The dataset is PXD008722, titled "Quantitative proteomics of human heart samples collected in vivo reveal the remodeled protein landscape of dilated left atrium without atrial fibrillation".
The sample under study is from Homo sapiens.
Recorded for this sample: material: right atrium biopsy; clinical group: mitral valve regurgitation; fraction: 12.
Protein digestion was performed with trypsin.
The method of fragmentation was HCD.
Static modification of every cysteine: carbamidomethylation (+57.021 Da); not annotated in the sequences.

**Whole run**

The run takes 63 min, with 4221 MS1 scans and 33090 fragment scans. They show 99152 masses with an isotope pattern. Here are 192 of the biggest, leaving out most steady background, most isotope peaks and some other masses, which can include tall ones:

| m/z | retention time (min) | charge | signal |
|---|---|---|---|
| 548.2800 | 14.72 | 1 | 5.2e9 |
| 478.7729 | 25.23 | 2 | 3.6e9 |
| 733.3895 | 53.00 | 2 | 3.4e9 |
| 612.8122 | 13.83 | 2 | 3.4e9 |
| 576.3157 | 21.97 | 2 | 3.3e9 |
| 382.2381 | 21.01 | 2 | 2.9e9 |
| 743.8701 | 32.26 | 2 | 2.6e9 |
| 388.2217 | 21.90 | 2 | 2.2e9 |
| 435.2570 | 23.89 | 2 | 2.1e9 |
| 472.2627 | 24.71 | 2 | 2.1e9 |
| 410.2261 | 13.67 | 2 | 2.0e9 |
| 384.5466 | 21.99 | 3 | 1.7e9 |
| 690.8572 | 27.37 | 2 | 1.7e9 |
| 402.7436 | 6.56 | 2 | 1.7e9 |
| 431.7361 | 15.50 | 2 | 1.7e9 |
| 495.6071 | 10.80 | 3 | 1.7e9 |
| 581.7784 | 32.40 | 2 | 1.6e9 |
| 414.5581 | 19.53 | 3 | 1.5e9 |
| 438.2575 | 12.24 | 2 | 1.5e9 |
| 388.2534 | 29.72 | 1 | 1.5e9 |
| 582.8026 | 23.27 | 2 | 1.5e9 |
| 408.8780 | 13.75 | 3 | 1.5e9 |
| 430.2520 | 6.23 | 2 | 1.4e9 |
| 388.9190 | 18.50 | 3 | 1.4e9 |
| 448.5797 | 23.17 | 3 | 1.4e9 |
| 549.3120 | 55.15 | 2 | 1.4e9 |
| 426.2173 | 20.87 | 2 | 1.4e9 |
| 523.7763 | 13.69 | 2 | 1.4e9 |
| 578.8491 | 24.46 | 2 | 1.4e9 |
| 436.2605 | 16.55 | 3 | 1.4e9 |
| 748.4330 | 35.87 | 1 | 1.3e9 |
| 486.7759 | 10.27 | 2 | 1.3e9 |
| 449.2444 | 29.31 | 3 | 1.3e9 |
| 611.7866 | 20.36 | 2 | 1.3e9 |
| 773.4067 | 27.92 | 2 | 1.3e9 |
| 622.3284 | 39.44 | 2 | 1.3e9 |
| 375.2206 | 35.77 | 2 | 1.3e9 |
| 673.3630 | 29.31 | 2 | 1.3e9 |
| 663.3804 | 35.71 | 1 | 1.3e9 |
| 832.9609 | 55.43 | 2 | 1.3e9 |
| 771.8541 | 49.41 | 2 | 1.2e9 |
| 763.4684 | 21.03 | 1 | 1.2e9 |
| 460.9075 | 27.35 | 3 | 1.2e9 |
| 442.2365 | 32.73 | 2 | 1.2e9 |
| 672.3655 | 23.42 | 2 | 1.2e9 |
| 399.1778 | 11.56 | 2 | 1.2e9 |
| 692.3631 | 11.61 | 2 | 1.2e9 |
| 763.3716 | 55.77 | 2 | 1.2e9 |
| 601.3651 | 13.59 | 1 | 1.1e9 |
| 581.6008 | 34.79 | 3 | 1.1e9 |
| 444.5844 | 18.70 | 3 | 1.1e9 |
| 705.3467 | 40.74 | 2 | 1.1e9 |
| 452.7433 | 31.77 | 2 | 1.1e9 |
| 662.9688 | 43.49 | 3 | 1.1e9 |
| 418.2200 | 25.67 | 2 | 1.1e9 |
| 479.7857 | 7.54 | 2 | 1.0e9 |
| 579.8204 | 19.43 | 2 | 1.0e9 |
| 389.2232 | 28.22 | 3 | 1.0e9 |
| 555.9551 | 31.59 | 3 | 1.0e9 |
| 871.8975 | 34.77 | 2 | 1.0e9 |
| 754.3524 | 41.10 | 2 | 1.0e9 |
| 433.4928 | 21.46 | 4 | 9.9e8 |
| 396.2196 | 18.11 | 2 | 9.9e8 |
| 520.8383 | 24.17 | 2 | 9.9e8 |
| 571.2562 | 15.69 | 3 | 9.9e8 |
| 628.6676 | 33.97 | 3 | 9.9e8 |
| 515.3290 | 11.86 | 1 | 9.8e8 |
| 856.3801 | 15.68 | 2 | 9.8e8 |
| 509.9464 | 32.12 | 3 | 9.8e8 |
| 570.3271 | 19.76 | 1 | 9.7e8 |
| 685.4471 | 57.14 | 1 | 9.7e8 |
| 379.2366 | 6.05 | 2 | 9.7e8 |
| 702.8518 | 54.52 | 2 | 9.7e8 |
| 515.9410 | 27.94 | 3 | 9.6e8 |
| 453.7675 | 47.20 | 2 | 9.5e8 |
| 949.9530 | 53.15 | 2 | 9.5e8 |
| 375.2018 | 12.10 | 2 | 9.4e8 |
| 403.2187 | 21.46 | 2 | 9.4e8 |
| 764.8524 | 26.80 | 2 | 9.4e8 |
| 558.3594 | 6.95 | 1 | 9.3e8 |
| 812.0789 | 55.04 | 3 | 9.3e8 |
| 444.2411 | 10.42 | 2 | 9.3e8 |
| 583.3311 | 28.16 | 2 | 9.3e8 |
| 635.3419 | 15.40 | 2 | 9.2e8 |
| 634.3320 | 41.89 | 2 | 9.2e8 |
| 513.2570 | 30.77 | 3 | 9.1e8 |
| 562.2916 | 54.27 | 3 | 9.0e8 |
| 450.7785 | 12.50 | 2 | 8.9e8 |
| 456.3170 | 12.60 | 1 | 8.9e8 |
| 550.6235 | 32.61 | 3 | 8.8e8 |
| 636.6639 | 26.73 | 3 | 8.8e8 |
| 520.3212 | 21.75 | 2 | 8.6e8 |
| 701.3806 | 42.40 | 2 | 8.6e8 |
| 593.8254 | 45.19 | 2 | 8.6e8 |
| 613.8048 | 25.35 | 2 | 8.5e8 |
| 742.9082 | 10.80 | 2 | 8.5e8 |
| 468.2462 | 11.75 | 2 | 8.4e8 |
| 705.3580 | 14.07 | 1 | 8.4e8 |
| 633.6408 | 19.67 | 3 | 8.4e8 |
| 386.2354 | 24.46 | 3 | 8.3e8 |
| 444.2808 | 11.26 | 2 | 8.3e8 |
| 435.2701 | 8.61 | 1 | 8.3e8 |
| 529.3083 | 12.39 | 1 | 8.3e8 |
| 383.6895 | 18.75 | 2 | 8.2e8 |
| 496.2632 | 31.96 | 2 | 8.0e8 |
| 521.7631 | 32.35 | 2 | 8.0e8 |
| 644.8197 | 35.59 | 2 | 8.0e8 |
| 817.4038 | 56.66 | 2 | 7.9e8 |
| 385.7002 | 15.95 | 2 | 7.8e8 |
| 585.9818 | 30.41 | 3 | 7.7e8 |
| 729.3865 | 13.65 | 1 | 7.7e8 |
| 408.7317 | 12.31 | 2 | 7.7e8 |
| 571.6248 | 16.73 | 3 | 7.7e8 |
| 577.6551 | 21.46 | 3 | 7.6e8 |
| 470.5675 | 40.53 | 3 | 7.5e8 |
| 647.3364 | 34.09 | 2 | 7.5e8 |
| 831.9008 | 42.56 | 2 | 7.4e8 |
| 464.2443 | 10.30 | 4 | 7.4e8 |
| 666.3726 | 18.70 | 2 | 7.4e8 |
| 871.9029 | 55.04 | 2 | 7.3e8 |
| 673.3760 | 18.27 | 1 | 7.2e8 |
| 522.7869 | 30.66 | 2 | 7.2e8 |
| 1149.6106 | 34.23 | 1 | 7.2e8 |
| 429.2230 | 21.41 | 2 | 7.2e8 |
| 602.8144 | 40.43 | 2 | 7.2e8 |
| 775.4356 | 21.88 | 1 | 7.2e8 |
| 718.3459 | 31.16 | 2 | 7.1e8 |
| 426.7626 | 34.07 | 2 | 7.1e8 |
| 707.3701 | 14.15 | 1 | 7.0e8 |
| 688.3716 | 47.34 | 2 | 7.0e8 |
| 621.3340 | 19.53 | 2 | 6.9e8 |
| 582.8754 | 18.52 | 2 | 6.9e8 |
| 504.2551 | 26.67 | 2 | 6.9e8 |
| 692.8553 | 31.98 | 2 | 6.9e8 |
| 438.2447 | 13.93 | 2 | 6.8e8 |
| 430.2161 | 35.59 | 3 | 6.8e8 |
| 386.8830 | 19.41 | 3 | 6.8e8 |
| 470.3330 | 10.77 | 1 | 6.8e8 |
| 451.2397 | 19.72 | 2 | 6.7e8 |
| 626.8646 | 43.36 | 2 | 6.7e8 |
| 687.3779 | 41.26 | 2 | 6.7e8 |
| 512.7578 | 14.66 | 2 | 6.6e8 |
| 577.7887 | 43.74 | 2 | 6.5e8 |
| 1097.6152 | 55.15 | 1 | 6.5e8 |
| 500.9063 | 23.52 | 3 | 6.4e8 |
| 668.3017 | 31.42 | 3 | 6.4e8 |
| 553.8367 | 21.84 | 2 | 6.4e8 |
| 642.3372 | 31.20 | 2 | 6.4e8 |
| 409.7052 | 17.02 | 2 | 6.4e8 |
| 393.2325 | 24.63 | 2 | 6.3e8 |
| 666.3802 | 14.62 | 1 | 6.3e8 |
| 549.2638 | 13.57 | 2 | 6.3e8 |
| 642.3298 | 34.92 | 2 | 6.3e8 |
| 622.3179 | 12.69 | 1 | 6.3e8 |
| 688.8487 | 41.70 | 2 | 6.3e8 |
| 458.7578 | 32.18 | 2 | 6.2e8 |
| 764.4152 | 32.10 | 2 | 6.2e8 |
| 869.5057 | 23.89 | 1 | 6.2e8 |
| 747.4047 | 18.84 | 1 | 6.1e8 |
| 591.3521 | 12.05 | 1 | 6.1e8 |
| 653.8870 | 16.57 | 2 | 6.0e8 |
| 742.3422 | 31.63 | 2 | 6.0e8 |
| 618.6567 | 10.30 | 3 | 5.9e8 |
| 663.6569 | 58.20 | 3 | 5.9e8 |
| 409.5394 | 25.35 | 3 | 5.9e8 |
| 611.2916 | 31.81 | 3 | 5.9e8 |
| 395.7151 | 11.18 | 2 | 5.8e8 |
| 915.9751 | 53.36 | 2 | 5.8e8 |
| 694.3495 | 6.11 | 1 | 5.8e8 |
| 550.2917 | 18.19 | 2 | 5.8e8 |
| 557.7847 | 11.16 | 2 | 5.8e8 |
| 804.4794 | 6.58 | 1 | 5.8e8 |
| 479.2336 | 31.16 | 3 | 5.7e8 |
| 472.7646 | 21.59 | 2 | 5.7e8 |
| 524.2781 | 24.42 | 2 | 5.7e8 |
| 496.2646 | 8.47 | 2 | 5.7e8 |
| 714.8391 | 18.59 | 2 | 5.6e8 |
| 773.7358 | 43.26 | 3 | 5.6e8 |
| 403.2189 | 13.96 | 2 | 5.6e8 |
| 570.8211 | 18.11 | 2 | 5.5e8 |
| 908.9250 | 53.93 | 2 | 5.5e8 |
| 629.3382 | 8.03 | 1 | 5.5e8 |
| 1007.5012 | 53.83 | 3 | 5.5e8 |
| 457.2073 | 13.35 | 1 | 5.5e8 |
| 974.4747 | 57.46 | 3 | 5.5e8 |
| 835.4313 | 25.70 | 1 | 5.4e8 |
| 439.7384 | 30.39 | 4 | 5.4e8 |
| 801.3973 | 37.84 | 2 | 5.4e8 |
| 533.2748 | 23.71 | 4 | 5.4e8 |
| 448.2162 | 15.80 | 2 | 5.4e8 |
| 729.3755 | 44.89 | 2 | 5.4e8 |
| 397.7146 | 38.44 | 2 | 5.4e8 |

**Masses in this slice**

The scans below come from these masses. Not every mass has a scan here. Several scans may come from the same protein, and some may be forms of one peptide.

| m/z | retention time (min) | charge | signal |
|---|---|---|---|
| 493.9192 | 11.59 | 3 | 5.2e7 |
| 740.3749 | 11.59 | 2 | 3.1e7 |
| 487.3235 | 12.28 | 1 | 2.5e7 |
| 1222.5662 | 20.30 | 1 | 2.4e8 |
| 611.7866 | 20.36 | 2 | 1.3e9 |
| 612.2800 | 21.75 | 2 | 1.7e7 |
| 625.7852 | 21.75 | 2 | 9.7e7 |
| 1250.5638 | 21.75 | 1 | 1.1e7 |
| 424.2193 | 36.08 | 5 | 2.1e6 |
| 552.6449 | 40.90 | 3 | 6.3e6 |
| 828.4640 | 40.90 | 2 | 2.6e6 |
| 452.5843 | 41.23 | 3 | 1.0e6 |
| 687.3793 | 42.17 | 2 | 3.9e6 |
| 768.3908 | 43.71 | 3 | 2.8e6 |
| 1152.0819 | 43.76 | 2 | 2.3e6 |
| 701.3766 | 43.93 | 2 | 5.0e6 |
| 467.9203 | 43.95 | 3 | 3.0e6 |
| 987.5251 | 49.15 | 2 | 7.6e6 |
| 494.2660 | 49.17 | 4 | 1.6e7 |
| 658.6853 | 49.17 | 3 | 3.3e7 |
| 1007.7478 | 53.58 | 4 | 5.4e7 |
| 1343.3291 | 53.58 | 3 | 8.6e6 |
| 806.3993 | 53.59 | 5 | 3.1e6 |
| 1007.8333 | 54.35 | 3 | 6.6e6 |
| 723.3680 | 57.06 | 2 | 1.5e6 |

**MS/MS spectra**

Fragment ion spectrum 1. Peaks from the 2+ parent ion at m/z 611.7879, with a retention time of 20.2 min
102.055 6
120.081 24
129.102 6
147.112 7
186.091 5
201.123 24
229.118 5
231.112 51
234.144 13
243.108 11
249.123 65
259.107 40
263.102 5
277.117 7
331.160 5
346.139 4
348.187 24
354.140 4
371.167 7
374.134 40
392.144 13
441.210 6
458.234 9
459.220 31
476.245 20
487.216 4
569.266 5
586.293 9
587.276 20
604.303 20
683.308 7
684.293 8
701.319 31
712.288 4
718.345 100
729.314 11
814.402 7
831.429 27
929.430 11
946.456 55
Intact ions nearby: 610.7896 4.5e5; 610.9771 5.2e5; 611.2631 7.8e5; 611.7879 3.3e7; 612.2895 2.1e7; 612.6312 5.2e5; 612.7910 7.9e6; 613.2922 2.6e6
Interpretation: EFDINQQNSK - 99%
Peak assignments:
- 102.055: a1
- 120.081: F immonium
- 129.102: y1-H2O
- 147.112: y1
- 201.123: DI-CO internal
- 229.118: DI internal
- 234.144: y2
- 243.108: NQ internal
- 249.123: a2
- 259.107: b2-H2O
- 263.102: FD internal
- 277.117: b2
- 331.160: y3-NH3
- 348.187: y3
- 371.167: NQQ internal
- 374.134: b3-H2O
- 392.144: b3
- 458.234: y4-H2O
- 459.220: y4-NH3
- 476.245: y4
- 487.216: b4-H2O
- 586.293: y5-H2O
- 587.276: y5-NH3
- 604.303: y5
- 701.319: y6-NH3
- 718.345: y6
- 729.314: b6-H2O
- 814.402: y7-NH3
- 831.429: y7
- 929.430: y8-NH3
- 946.456: y8

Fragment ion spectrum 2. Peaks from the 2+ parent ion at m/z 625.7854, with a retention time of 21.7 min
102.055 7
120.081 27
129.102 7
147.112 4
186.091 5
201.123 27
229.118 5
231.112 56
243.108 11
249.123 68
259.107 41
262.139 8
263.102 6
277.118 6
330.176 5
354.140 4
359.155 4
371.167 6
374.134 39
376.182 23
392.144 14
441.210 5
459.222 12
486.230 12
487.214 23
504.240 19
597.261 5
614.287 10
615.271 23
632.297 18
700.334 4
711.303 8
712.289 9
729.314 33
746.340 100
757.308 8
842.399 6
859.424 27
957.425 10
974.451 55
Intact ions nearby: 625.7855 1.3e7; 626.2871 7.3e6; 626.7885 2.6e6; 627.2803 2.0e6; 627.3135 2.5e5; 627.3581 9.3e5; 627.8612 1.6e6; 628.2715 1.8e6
Against scan 1, the neutral mass is about 27.99 Da heavier. Shared peaks include scan 1's b2, b3 and y1. Shifted by that mass: that scan's y2 to 262.139, y3 to 376.182, y4 to 504.240, y5 to 632.297, y6 to 746.340.
Interpretation: EFDINQQNS[Formyl]K - 90%
Peak assignments:
- 102.055: a1
- 120.081: F immonium
- 129.102: y1-H2O
- 147.112: y1
- 201.123: DI-CO internal
- 229.118: DI internal
- 243.108: NQ internal
- 249.123: a2
- 259.107: b2-H2O
- 262.139: y2
- 263.102: FD internal
- 277.118: b2
- 359.155: y3-NH3
- 371.167: NQQ internal
- 374.134: b3-H2O
- 376.182: y3
- 392.144: b3
- 486.230: y4-H2O
- 487.214: b4-H2O
- 504.240: y4
- 614.287: y5-H2O
- 615.271: y5-NH3
- 632.297: y5
- 729.314: b6-H2O
- 746.340: y6
- 842.399: y7-NH3
- 859.424: y7
- 957.425: y8-NH3
- 974.451: y8

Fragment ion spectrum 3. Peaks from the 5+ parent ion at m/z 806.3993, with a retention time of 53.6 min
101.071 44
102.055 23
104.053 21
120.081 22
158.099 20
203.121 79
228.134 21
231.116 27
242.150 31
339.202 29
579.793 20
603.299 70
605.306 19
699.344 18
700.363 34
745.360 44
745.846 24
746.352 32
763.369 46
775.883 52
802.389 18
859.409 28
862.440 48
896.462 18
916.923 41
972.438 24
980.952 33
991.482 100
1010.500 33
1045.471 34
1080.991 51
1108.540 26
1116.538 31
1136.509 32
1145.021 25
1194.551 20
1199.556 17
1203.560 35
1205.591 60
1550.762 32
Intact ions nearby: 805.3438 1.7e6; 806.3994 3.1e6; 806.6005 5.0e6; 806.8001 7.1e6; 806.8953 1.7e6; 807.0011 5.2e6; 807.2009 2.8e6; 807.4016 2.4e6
Interpretation: MVSLLQEKNDLQLQVQAEQDNLNDAEERCDQLIK - 90%
Peak assignments:
- 101.071: Q immonium
- 102.055: E immonium
- 104.053: M immonium
- 203.121: a2
- 231.116: b2
- 579.793: b10²⁺
- 700.363: b12²⁺
- 745.846: y12²⁺
- 746.352: y12²⁺ isotope
- 802.389: y13²⁺
- 859.409: y14²⁺
- 916.923: y15²⁺
- 972.438: y16-NH3²⁺
- 980.952: y16²⁺
- 1045.471: y17²⁺
- 1080.991: y18²⁺
- 1136.509: y19-NH3²⁺
- 1145.021: y19²⁺
- 1194.551: y20²⁺

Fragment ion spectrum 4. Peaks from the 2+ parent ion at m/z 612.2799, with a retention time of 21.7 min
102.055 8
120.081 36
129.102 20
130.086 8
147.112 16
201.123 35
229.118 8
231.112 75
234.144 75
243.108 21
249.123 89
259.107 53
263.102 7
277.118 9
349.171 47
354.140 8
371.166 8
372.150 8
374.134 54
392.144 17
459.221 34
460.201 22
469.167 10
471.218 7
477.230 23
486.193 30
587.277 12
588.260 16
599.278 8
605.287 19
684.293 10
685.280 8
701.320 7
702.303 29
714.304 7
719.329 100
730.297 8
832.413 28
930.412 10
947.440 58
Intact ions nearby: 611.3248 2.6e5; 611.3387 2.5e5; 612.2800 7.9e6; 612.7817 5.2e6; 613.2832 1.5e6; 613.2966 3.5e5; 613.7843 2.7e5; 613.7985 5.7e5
Compared with scan 1, the neutral mass is about 0.98 Da heavier. The peaks in common include scan 1's b2, b3, y1 and y2. Shifted by that mass: scan 1's y3 to 349.171, y4 to 477.230, y5 to 605.287, y6 to 719.329, y7 to 832.413.
Interpretation: EFDINQQN[Deamidated]SK - 99%
Peak assignments:
- 102.055: a1
- 120.081: F immonium
- 129.102: y1-H2O
- 130.086: y1-NH3
- 147.112: y1
- 201.123: DI-CO internal
- 229.118: DI internal
- 234.144: y2
- 243.108: NQ internal
- 249.123: a2
- 259.107: b2-H2O
- 263.102: FD internal
- 277.118: b2
- 349.171: y3
- 371.166: NQQ internal
- 372.150: QQN[Deamidated] internal
- 374.134: b3-H2O
- 392.144: b3
- 459.221: y4-H2O
- 460.201: y4-NH3
- 471.218: DINQ internal
- 477.230: y4
- 486.193: NQQN[Deamidated] internal
- 587.277: y5-H2O
- 588.260: y5-NH3
- 605.287: y5
- 701.320: y6-H2O
- 702.303: y6-NH3
- 719.329: y6
- 730.297: b6-NH3
- 832.413: y7
- 930.412: y8-NH3
- 947.440: y8

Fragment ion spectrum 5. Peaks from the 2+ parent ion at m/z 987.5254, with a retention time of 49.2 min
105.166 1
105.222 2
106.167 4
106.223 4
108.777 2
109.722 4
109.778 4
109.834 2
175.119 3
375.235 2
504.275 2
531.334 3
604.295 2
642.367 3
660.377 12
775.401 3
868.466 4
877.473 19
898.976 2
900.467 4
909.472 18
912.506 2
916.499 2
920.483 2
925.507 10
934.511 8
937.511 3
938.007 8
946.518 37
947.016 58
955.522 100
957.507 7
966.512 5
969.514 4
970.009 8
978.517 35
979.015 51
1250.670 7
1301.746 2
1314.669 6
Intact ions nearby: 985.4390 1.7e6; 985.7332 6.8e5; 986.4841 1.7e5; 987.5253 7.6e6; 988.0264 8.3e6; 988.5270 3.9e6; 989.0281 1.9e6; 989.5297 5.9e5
Interpretation: AGLLGLLEEM[Oxidation]RDERLSR - 90%
Peak assignments:
- 175.119: y1
- 375.235: y3
- 531.334: y4
- 604.295: y9²⁺
- 642.367: y5-H2O
- 660.377: y5
- 775.401: y6
- 900.467: b16²⁺
- 955.522: precursor-CH4SO²⁺
- 978.517: precursor-H2O²⁺
- 979.015: precursor-NH3²⁺
- 1250.670: b12-CH4SO
- 1314.669: b12

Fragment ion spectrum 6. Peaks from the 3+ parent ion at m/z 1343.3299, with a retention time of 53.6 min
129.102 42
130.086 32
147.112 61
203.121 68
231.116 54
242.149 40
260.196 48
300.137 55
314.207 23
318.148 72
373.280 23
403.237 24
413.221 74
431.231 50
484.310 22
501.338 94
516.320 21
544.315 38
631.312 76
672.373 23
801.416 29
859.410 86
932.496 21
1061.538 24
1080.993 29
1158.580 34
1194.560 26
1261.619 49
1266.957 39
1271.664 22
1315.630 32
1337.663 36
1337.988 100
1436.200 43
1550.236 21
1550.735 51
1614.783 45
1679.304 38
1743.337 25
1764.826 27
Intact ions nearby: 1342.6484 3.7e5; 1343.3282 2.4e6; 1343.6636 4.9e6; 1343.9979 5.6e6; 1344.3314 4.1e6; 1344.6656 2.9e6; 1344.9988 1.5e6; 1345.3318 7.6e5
The same neutral mass as scan 3, in a different charge state and at about the same time. Shared peaks include scan 3's b2, y14²⁺, y18²⁺ and y20²⁺.
Interpretation: MVSLLQEKNDLQLQVQAEQDNLNDAEERCDQLIK - 99%
Peak assignments:
- 129.102: y1-H2O
- 130.086: y1-NH3
- 147.112: y1
- 203.121: a2
- 231.116: b2
- 242.149: LQ internal
- 260.196: y2
- 300.137: b3-H2O
- 314.207: SLL internal
- 318.148: b3
- 373.280: y3
- 403.237: a4
- 413.221: b4-H2O
- 431.231: b4
- 484.310: y4-NH3
- 501.338: y4
- 516.320: a5
- 544.315: b5
- 631.312: y10²⁺
- 672.373: b6
- 801.416: b7
- 859.410: y14²⁺
- 932.496: y7
- 1061.538: y8
- 1080.993: y18²⁺
- 1158.580: b10
- 1194.560: y20²⁺
- 1261.619: y10
- 1271.664: b11
- 1550.236: y26²⁺
- 1550.735: y26²⁺ isotope

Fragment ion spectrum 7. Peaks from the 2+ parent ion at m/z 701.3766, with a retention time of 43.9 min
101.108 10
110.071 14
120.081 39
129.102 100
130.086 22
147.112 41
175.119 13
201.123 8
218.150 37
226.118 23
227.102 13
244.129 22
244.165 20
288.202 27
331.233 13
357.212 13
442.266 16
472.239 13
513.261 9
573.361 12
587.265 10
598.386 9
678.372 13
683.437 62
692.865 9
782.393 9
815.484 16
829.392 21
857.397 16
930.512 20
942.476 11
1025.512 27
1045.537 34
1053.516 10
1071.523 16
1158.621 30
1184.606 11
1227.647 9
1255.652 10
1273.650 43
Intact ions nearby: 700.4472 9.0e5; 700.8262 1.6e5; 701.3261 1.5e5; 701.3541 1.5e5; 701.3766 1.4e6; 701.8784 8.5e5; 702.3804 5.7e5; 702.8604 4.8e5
Interpretation: KDIDDLELT[Formyl]LAK - 90%
Peak assignments:
- 101.108: a1
- 129.102: y1-H2O
- 130.086: y1-NH3
- 147.112: y1
- 201.123: y2-NH3
- 218.150: y2
- 226.118: b2-H2O
- 227.102: b2-NH3
- 244.129: b2
- 331.233: y3
- 357.212: b3
- 442.266: y4-H2O
- 472.239: b4
- 573.361: y5
- 587.265: b5
- 692.865: precursor-NH3²⁺
- 815.484: y7
- 829.392: b7
- 930.512: y8
- 942.476: b8
- 1045.537: y9
- 1053.516: b9-H2O
- 1071.523: b9
- 1158.621: y10
- 1184.606: b10
- 1273.650: y11

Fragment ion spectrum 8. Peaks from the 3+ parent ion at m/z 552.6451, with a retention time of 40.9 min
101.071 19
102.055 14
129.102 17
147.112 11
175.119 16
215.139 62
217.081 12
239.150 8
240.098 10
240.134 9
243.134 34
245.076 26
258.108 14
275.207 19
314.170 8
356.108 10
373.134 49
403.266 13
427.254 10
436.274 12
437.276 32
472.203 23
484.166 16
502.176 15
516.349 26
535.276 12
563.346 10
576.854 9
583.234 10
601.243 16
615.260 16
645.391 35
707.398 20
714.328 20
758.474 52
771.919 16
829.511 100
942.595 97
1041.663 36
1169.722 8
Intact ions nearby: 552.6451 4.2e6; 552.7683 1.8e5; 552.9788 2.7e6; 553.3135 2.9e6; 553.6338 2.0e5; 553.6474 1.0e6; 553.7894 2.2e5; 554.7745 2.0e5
Interpretation: IEDEQVLALQ[Deamidated]LQKK - 99%
Peak assignments:
- 101.071: Q immonium
- 102.055: E immonium
- 129.102: y1-H2O
- 147.112: y1
- 215.139: a2
- 217.081: ED-CO internal
- 240.098: EQ-H2O internal
- 243.134: b2
- 245.076: ED internal
- 258.108: EQ internal
- 275.207: y2
- 314.170: ALQ[Deamidated] internal
- 373.134: DEQ internal
- 403.266: y3
- 427.254: LALQ[Deamidated] internal
- 472.203: DEQV internal
- 502.176: EDEQ internal
- 516.349: y4
- 576.854: y10-NH3²⁺
- 615.260: b5
- 645.391: y5
- 707.398: y12²⁺
- 714.328: b6
- 758.474: y6
- 771.919: y13²⁺
- 829.511: y7
- 942.595: y8
- 1041.663: y9
- 1169.722: y10

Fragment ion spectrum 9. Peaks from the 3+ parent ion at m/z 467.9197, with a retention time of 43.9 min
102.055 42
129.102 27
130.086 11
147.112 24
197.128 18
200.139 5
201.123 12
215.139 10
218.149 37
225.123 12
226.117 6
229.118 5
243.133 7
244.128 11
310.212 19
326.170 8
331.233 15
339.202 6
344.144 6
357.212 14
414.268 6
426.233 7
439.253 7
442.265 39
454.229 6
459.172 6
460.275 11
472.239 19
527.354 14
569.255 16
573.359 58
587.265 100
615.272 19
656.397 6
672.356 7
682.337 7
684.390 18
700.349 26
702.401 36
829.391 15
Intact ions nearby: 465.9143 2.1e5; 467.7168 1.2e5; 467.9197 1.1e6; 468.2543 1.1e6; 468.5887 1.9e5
Same neutral mass as scan 7, at another charge and at about the same time. The peaks in common include scan 7's b3, b4, b5, b7, y1, y2, y3 and y5.
Interpretation: KDIDDLELT[Formyl]LAK - 90%
Peak assignments:
- 102.055: E immonium
- 129.102: y1-H2O
- 130.086: y1-NH3
- 147.112: y1
- 200.139: y2-H2O
- 201.123: y2-NH3
- 215.139: LE-CO internal
- 218.149: y2
- 225.123: LE-H2O internal
- 226.117: b2-H2O
- 229.118: DI internal
- 243.133: LE internal
- 244.128: b2
- 331.233: y3
- 339.202: b3-H2O
- 344.144: DID internal
- 357.212: b3
- 442.265: y4-H2O
- 454.229: b4-H2O
- 459.172: DIDD internal
- 460.275: y4
- 472.239: b4
- 569.255: b5-H2O
- 573.359: y5
- 587.265: b5
- 672.356: a6
- 682.337: b6-H2O
- 684.390: y6-H2O
- 700.349: b6
- 702.401: y6
- 829.391: b7

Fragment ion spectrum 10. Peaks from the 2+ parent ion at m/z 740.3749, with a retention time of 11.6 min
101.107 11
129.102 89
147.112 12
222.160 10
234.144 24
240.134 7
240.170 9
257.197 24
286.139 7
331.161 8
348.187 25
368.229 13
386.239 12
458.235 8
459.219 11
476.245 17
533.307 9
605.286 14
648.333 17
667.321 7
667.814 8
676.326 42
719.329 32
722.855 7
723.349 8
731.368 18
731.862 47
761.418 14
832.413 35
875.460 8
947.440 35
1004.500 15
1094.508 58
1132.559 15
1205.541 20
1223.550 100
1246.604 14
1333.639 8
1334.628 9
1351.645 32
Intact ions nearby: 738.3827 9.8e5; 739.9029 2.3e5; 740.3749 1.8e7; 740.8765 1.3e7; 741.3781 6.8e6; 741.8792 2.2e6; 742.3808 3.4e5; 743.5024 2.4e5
Compared with scan 4, the neutral mass is about 256.19 Da heavier. Recurring here: that scan's y1, y2, y5, y6, y7 and y8. Moved by the same mass: scan 4's b2 to 533.307 (b4 here), b3 to 648.333 (b5 here).
Interpretation: KKEFDINQ[Deamidated]QNSK - 99%
Peak assignments:
- 101.107: a1
- 129.102: y1-H2O
- 147.112: y1
- 234.144: y2
- 240.170: b2-NH3
- 257.197: b2
- 331.161: y3-NH3
- 348.187: y3
- 368.229: b3-H2O
- 386.239: b3
- 458.235: y4-H2O
- 459.219: y4-NH3
- 476.245: y4
- 533.307: b4
- 605.286: y5
- 648.333: b5
- 667.321: b11²⁺
- 667.814: y11-NH3²⁺
- 676.326: y11²⁺
- 719.329: y6
- 731.368: precursor-H2O²⁺
- 731.862: precursor-NH3²⁺
- 761.418: b6
- 832.413: y7
- 875.460: b7
- 947.440: y8
- 1004.500: b8
- 1094.508: y9
- 1132.559: b9
- 1205.541: y10-H2O
- 1223.550: y10
- 1246.604: b10
- 1333.639: b11
- 1334.628: y11-NH3
- 1351.645: y11

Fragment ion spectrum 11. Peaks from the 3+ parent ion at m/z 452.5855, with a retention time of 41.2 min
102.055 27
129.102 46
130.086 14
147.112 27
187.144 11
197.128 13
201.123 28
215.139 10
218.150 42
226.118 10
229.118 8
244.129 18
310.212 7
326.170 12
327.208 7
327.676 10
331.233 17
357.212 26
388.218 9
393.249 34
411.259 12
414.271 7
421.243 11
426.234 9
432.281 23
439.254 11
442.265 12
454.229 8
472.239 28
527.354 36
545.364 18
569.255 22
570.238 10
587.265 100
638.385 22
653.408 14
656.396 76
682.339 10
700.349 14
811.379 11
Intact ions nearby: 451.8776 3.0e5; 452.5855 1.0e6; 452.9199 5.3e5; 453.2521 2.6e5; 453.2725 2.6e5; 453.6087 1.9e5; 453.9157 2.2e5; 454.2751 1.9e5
Compared with scan 9, the neutral mass is about 46.00 Da lighter. Shared peaks include that scan's b2, b3, b4, b5, b6, y1, y2 and y3. Shifted by that mass: that scan's y6 to 656.396.
Interpretation: KDIDDLE[Dehydrated]LTLAK - 80%; else KDIDDLELT[Dehydrated]LAK - 5%
The doubt is over which residue is modified.
Peak assignments (top candidate):
- 129.102: y1-H2O
- 130.086: y1-NH3
- 147.112: y1
- 187.144: LT-CO internal
- 197.128: LT-H2O internal
- 201.123: y2-NH3
- 215.139: LT internal
- 218.150: y2
- 226.118: b2-H2O
- 229.118: DI internal
- 244.129: b2
- 326.170: E[Dehydrated]LT internal
- 331.233: y3
- 357.212: b3
- 414.271: y4-H2O
- 432.281: y4
- 439.254: LE[Dehydrated]LT internal
- 454.229: b4-H2O
- 472.239: b4
- 527.354: y5-H2O
- 545.364: y5
- 569.255: b5-H2O
- 570.238: b5-NH3
- 587.265: b5
- 638.385: y6-H2O
- 656.396: y6
- 682.339: b6-H2O
- 700.349: b6
- 811.379: b7

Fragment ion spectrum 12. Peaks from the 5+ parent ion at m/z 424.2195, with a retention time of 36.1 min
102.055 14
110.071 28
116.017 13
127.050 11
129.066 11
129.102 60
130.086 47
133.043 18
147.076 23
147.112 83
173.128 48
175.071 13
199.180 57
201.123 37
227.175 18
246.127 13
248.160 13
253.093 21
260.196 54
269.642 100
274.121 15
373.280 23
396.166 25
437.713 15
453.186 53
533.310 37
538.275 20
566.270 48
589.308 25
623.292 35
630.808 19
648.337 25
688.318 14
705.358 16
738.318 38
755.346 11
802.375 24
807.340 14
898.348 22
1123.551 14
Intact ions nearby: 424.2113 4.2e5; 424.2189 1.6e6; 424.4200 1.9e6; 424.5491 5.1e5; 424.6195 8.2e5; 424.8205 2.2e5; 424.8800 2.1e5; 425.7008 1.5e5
Interpretation: LLSSLDIDHN[Deamidated]QYKFGHTK - 60%; else LLSSLDIDHNQ[Deamidated]YKFGHTK - 30%
The doubt is over which residue is modified.
Peak assignments (top candidate):
- 110.071: H immonium
- 129.102: y1-H2O
- 130.086: y1-NH3
- 147.112: y1
- 199.180: a2
- 227.175: b2
- 248.160: y2
- 589.308: y5
- 630.808: y10²⁺
- 688.318: y11²⁺
- 802.375: y13²⁺
- 1123.551: y9

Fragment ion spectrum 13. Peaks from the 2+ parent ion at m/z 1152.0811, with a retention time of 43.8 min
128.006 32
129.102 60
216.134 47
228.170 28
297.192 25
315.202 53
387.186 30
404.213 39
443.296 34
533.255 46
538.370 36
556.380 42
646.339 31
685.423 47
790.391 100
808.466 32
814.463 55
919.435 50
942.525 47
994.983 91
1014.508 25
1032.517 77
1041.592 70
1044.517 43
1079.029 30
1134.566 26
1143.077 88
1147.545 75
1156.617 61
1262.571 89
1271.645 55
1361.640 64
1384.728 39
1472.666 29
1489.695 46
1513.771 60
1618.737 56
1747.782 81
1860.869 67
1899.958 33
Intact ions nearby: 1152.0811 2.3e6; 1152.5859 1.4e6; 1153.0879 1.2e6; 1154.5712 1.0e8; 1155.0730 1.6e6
Interpretation: SKVKLEQ[Deamidated]QVDDLEGSLEQEK - 99%
Peak assignments:
- 129.102: y1-H2O
- 216.134: b2
- 228.170: KV internal
- 297.192: b3-H2O
- 315.202: b3
- 387.186: y3-NH3
- 404.213: y3
- 443.296: b4
- 533.255: y4
- 538.370: b5-H2O
- 556.380: b5
- 646.339: y5
- 685.423: b6
- 790.391: y7
- 814.463: b7
- 919.435: y8
- 942.525: b8
- 994.983: y17²⁺
- 1014.508: b18²⁺
- 1032.517: y9
- 1041.592: b9
- 1044.517: y18²⁺
- 1079.029: b19²⁺
- 1143.077: precursor-H2O²⁺
- 1147.545: y10
- 1156.617: b10
- 1262.571: y11
- 1271.645: b11
- 1361.640: y12
- 1384.728: b12
- 1472.666: y13-NH3
- 1489.695: y13
- 1513.771: b13
- 1618.737: y14
- 1747.782: y15
- 1860.869: y16
- 1899.958: b17

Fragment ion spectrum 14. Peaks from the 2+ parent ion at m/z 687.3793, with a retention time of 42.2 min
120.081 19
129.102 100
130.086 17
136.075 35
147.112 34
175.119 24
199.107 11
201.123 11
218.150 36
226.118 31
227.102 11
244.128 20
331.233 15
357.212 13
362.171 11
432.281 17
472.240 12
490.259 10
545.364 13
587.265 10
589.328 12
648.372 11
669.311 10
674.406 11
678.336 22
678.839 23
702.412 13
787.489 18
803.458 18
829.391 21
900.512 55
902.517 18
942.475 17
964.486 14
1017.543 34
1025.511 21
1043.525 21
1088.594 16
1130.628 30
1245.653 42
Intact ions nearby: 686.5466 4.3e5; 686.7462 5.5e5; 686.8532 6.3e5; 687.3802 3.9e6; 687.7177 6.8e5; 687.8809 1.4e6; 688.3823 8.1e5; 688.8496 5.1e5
Compared with scan 9, the neutral mass is about 27.99 Da lighter. The peaks in common include scan 9's b2, b3, b4, b5, b7, y1, y2 and y3. Moved by the same mass: that scan's y4 to 432.281, y5 to 545.364, y6 to 674.406.
Interpretation: KDIDDLELTLAK - 99%
Peak assignments:
- 129.102: y1-H2O
- 130.086: y1-NH3
- 147.112: y1
- 201.123: y2-NH3
- 218.150: y2
- 226.118: b2-H2O
- 227.102: b2-NH3
- 244.128: b2
- 331.233: y3
- 357.212: b3
- 432.281: y4
- 472.240: b4
- 545.364: y5
- 587.265: b5
- 674.406: y6
- 787.489: y7
- 829.391: b7
- 902.517: y8
- 942.475: b8
- 1017.543: y9
- 1025.511: b9-H2O
- 1043.525: b9
- 1130.628: y10
- 1245.653: y11

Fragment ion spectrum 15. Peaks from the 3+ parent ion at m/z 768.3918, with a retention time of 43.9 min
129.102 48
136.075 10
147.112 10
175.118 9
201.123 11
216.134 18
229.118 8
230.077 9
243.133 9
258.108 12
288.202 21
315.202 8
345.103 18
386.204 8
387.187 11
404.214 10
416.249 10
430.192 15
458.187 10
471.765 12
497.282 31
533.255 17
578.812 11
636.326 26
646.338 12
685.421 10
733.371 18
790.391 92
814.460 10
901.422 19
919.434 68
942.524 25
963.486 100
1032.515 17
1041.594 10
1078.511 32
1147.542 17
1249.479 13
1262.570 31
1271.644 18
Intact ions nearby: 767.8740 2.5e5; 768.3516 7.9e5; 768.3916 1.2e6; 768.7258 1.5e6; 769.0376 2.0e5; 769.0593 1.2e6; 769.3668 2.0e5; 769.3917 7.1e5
Same neutral mass as scan 13, in a different charge state and at about the same time. The peaks in common include scan 13's y3, y4, y5, y7, y8, y9, y10 and y11.
Interpretation: SKVKLEQ[Deamidated]QVDDLEGSLEQEK - 90%; else SKVKLEQQ[Deamidated]VDDLEGSLEQEK - 10%
The doubt is over which residue is modified.
Peak assignments (top candidate):
- 129.102: y1-H2O
- 147.112: y1
- 201.123: SL internal
- 216.134: b2
- 229.118: DL internal
- 243.133: LE internal
- 258.108: Q[Deamidated]Q internal
- 315.202: b3
- 386.204: y3-H2O
- 387.187: y3-NH3
- 404.214: y3
- 458.187: QVDD internal
- 471.765: b8²⁺
- 533.255: y4
- 578.812: b10²⁺
- 636.326: b11²⁺
- 646.338: y5
- 685.421: b6
- 733.371: y6
- 790.391: y7
- 814.460: b7
- 901.422: y8-H2O
- 919.434: y8
- 942.524: b8
- 1032.515: y9
- 1041.594: b9
- 1147.542: y10
- 1262.570: y11
- 1271.644: b11

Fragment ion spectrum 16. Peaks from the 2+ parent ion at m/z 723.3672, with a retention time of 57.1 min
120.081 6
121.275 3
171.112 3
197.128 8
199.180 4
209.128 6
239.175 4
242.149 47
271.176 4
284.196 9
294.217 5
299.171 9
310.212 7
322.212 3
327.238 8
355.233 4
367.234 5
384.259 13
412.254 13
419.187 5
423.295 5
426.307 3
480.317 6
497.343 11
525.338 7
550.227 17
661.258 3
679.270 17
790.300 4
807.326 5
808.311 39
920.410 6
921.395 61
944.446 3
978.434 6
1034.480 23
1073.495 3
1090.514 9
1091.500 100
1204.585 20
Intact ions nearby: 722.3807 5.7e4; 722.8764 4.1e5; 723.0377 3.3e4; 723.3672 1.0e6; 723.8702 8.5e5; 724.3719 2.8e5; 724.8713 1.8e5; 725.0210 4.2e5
Interpretation: AGLLGLLEEMRDE - 99%
Peak assignments:
- 171.112: GL internal
- 242.149: b3
- 284.196: GLL internal
- 327.238: a4
- 355.233: b4
- 384.259: a5
- 412.254: b5
- 419.187: y3
- 497.343: a6
- 525.338: b6
- 550.227: y4
- 661.258: y5-H2O
- 679.270: y5
- 790.300: y6-H2O
- 808.311: y6
- 921.395: y7
- 1034.480: y8
- 1073.495: y9-H2O
- 1091.500: y9
- 1204.585: y10

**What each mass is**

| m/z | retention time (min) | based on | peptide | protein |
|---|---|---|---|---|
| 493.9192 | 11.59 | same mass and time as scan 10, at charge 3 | KKEFDINQ[Deamidated]QNSK | MYH6 |
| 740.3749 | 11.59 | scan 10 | KKEFDINQ[Deamidated]QNSK | MYH6 |
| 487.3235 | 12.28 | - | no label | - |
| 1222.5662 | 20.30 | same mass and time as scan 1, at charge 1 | EFDINQQNSK | MYH6 |
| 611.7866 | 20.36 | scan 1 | EFDINQQNSK | MYH6 |
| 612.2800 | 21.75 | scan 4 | EFDINQQN[Deamidated]SK | MYH6 |
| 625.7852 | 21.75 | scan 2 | EFDINQQNS[Formyl]K | MYH6 |
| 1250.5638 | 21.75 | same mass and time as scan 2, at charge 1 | EFDINQQNS[Formyl]K | MYH6 |
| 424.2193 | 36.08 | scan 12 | LLSSLDIDHN[Deamidated]QYKFGHTK (site uncertain) | MYH6 (or a close relative) |
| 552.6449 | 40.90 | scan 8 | IEDEQVLALQ[Deamidated]LQKK | MYH6 |
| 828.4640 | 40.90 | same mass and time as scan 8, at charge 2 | IEDEQVLALQ[Deamidated]LQKK | MYH6 |
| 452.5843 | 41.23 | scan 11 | KDIDDLE[Dehydrated]LTLAK (site uncertain) | MYH6 (or a close relative) |
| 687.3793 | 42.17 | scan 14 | KDIDDLELTLAK | MYH6 (or a close relative) |
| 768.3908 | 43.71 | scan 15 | SKVKLEQ[Deamidated]QVDDLEGSLEQEK (site uncertain) | MYH6 |
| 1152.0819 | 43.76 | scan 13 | SKVKLEQ[Deamidated]QVDDLEGSLEQEK | MYH6 |
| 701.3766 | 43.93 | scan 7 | KDIDDLELT[Formyl]LAK | MYH6 (or a close relative) |
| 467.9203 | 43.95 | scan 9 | KDIDDLELT[Formyl]LAK | MYH6 (or a close relative) |
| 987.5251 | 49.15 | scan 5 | AGLLGLLEEM[Oxidation]RDERLSR | MYH6 (or a close relative) |
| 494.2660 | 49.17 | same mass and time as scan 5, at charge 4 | AGLLGLLEEM[Oxidation]RDERLSR | MYH6 (or a close relative) |
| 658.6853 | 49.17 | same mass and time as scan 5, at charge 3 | AGLLGLLEEM[Oxidation]RDERLSR | MYH6 (or a close relative) |
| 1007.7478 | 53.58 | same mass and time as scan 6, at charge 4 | MVSLLQEKNDLQLQVQAEQDNLNDAEERCDQLIK | MYH6 |
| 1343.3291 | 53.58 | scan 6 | MVSLLQEKNDLQLQVQAEQDNLNDAEERCDQLIK | MYH6 |
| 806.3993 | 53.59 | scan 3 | MVSLLQEKNDLQLQVQAEQDNLNDAEERCDQLIK | MYH6 |
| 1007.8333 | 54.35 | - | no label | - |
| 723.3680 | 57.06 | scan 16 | AGLLGLLEEMRDE | MYH6 (or a close relative) |

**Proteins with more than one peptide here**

- Scans 1, 2, 3, 4, 5, 6, 7, 8, 9, 10, 11, 12, 13, 14, 15 and 16: 9 peptides of Myosin-6 (MYH6, P13533). These scans cover residues 747-764, 769-785, 879-912, 954-965, 1025-1044 and 1084-1109 of its 1939 residues. 4 of the peptides could also come from a close relative.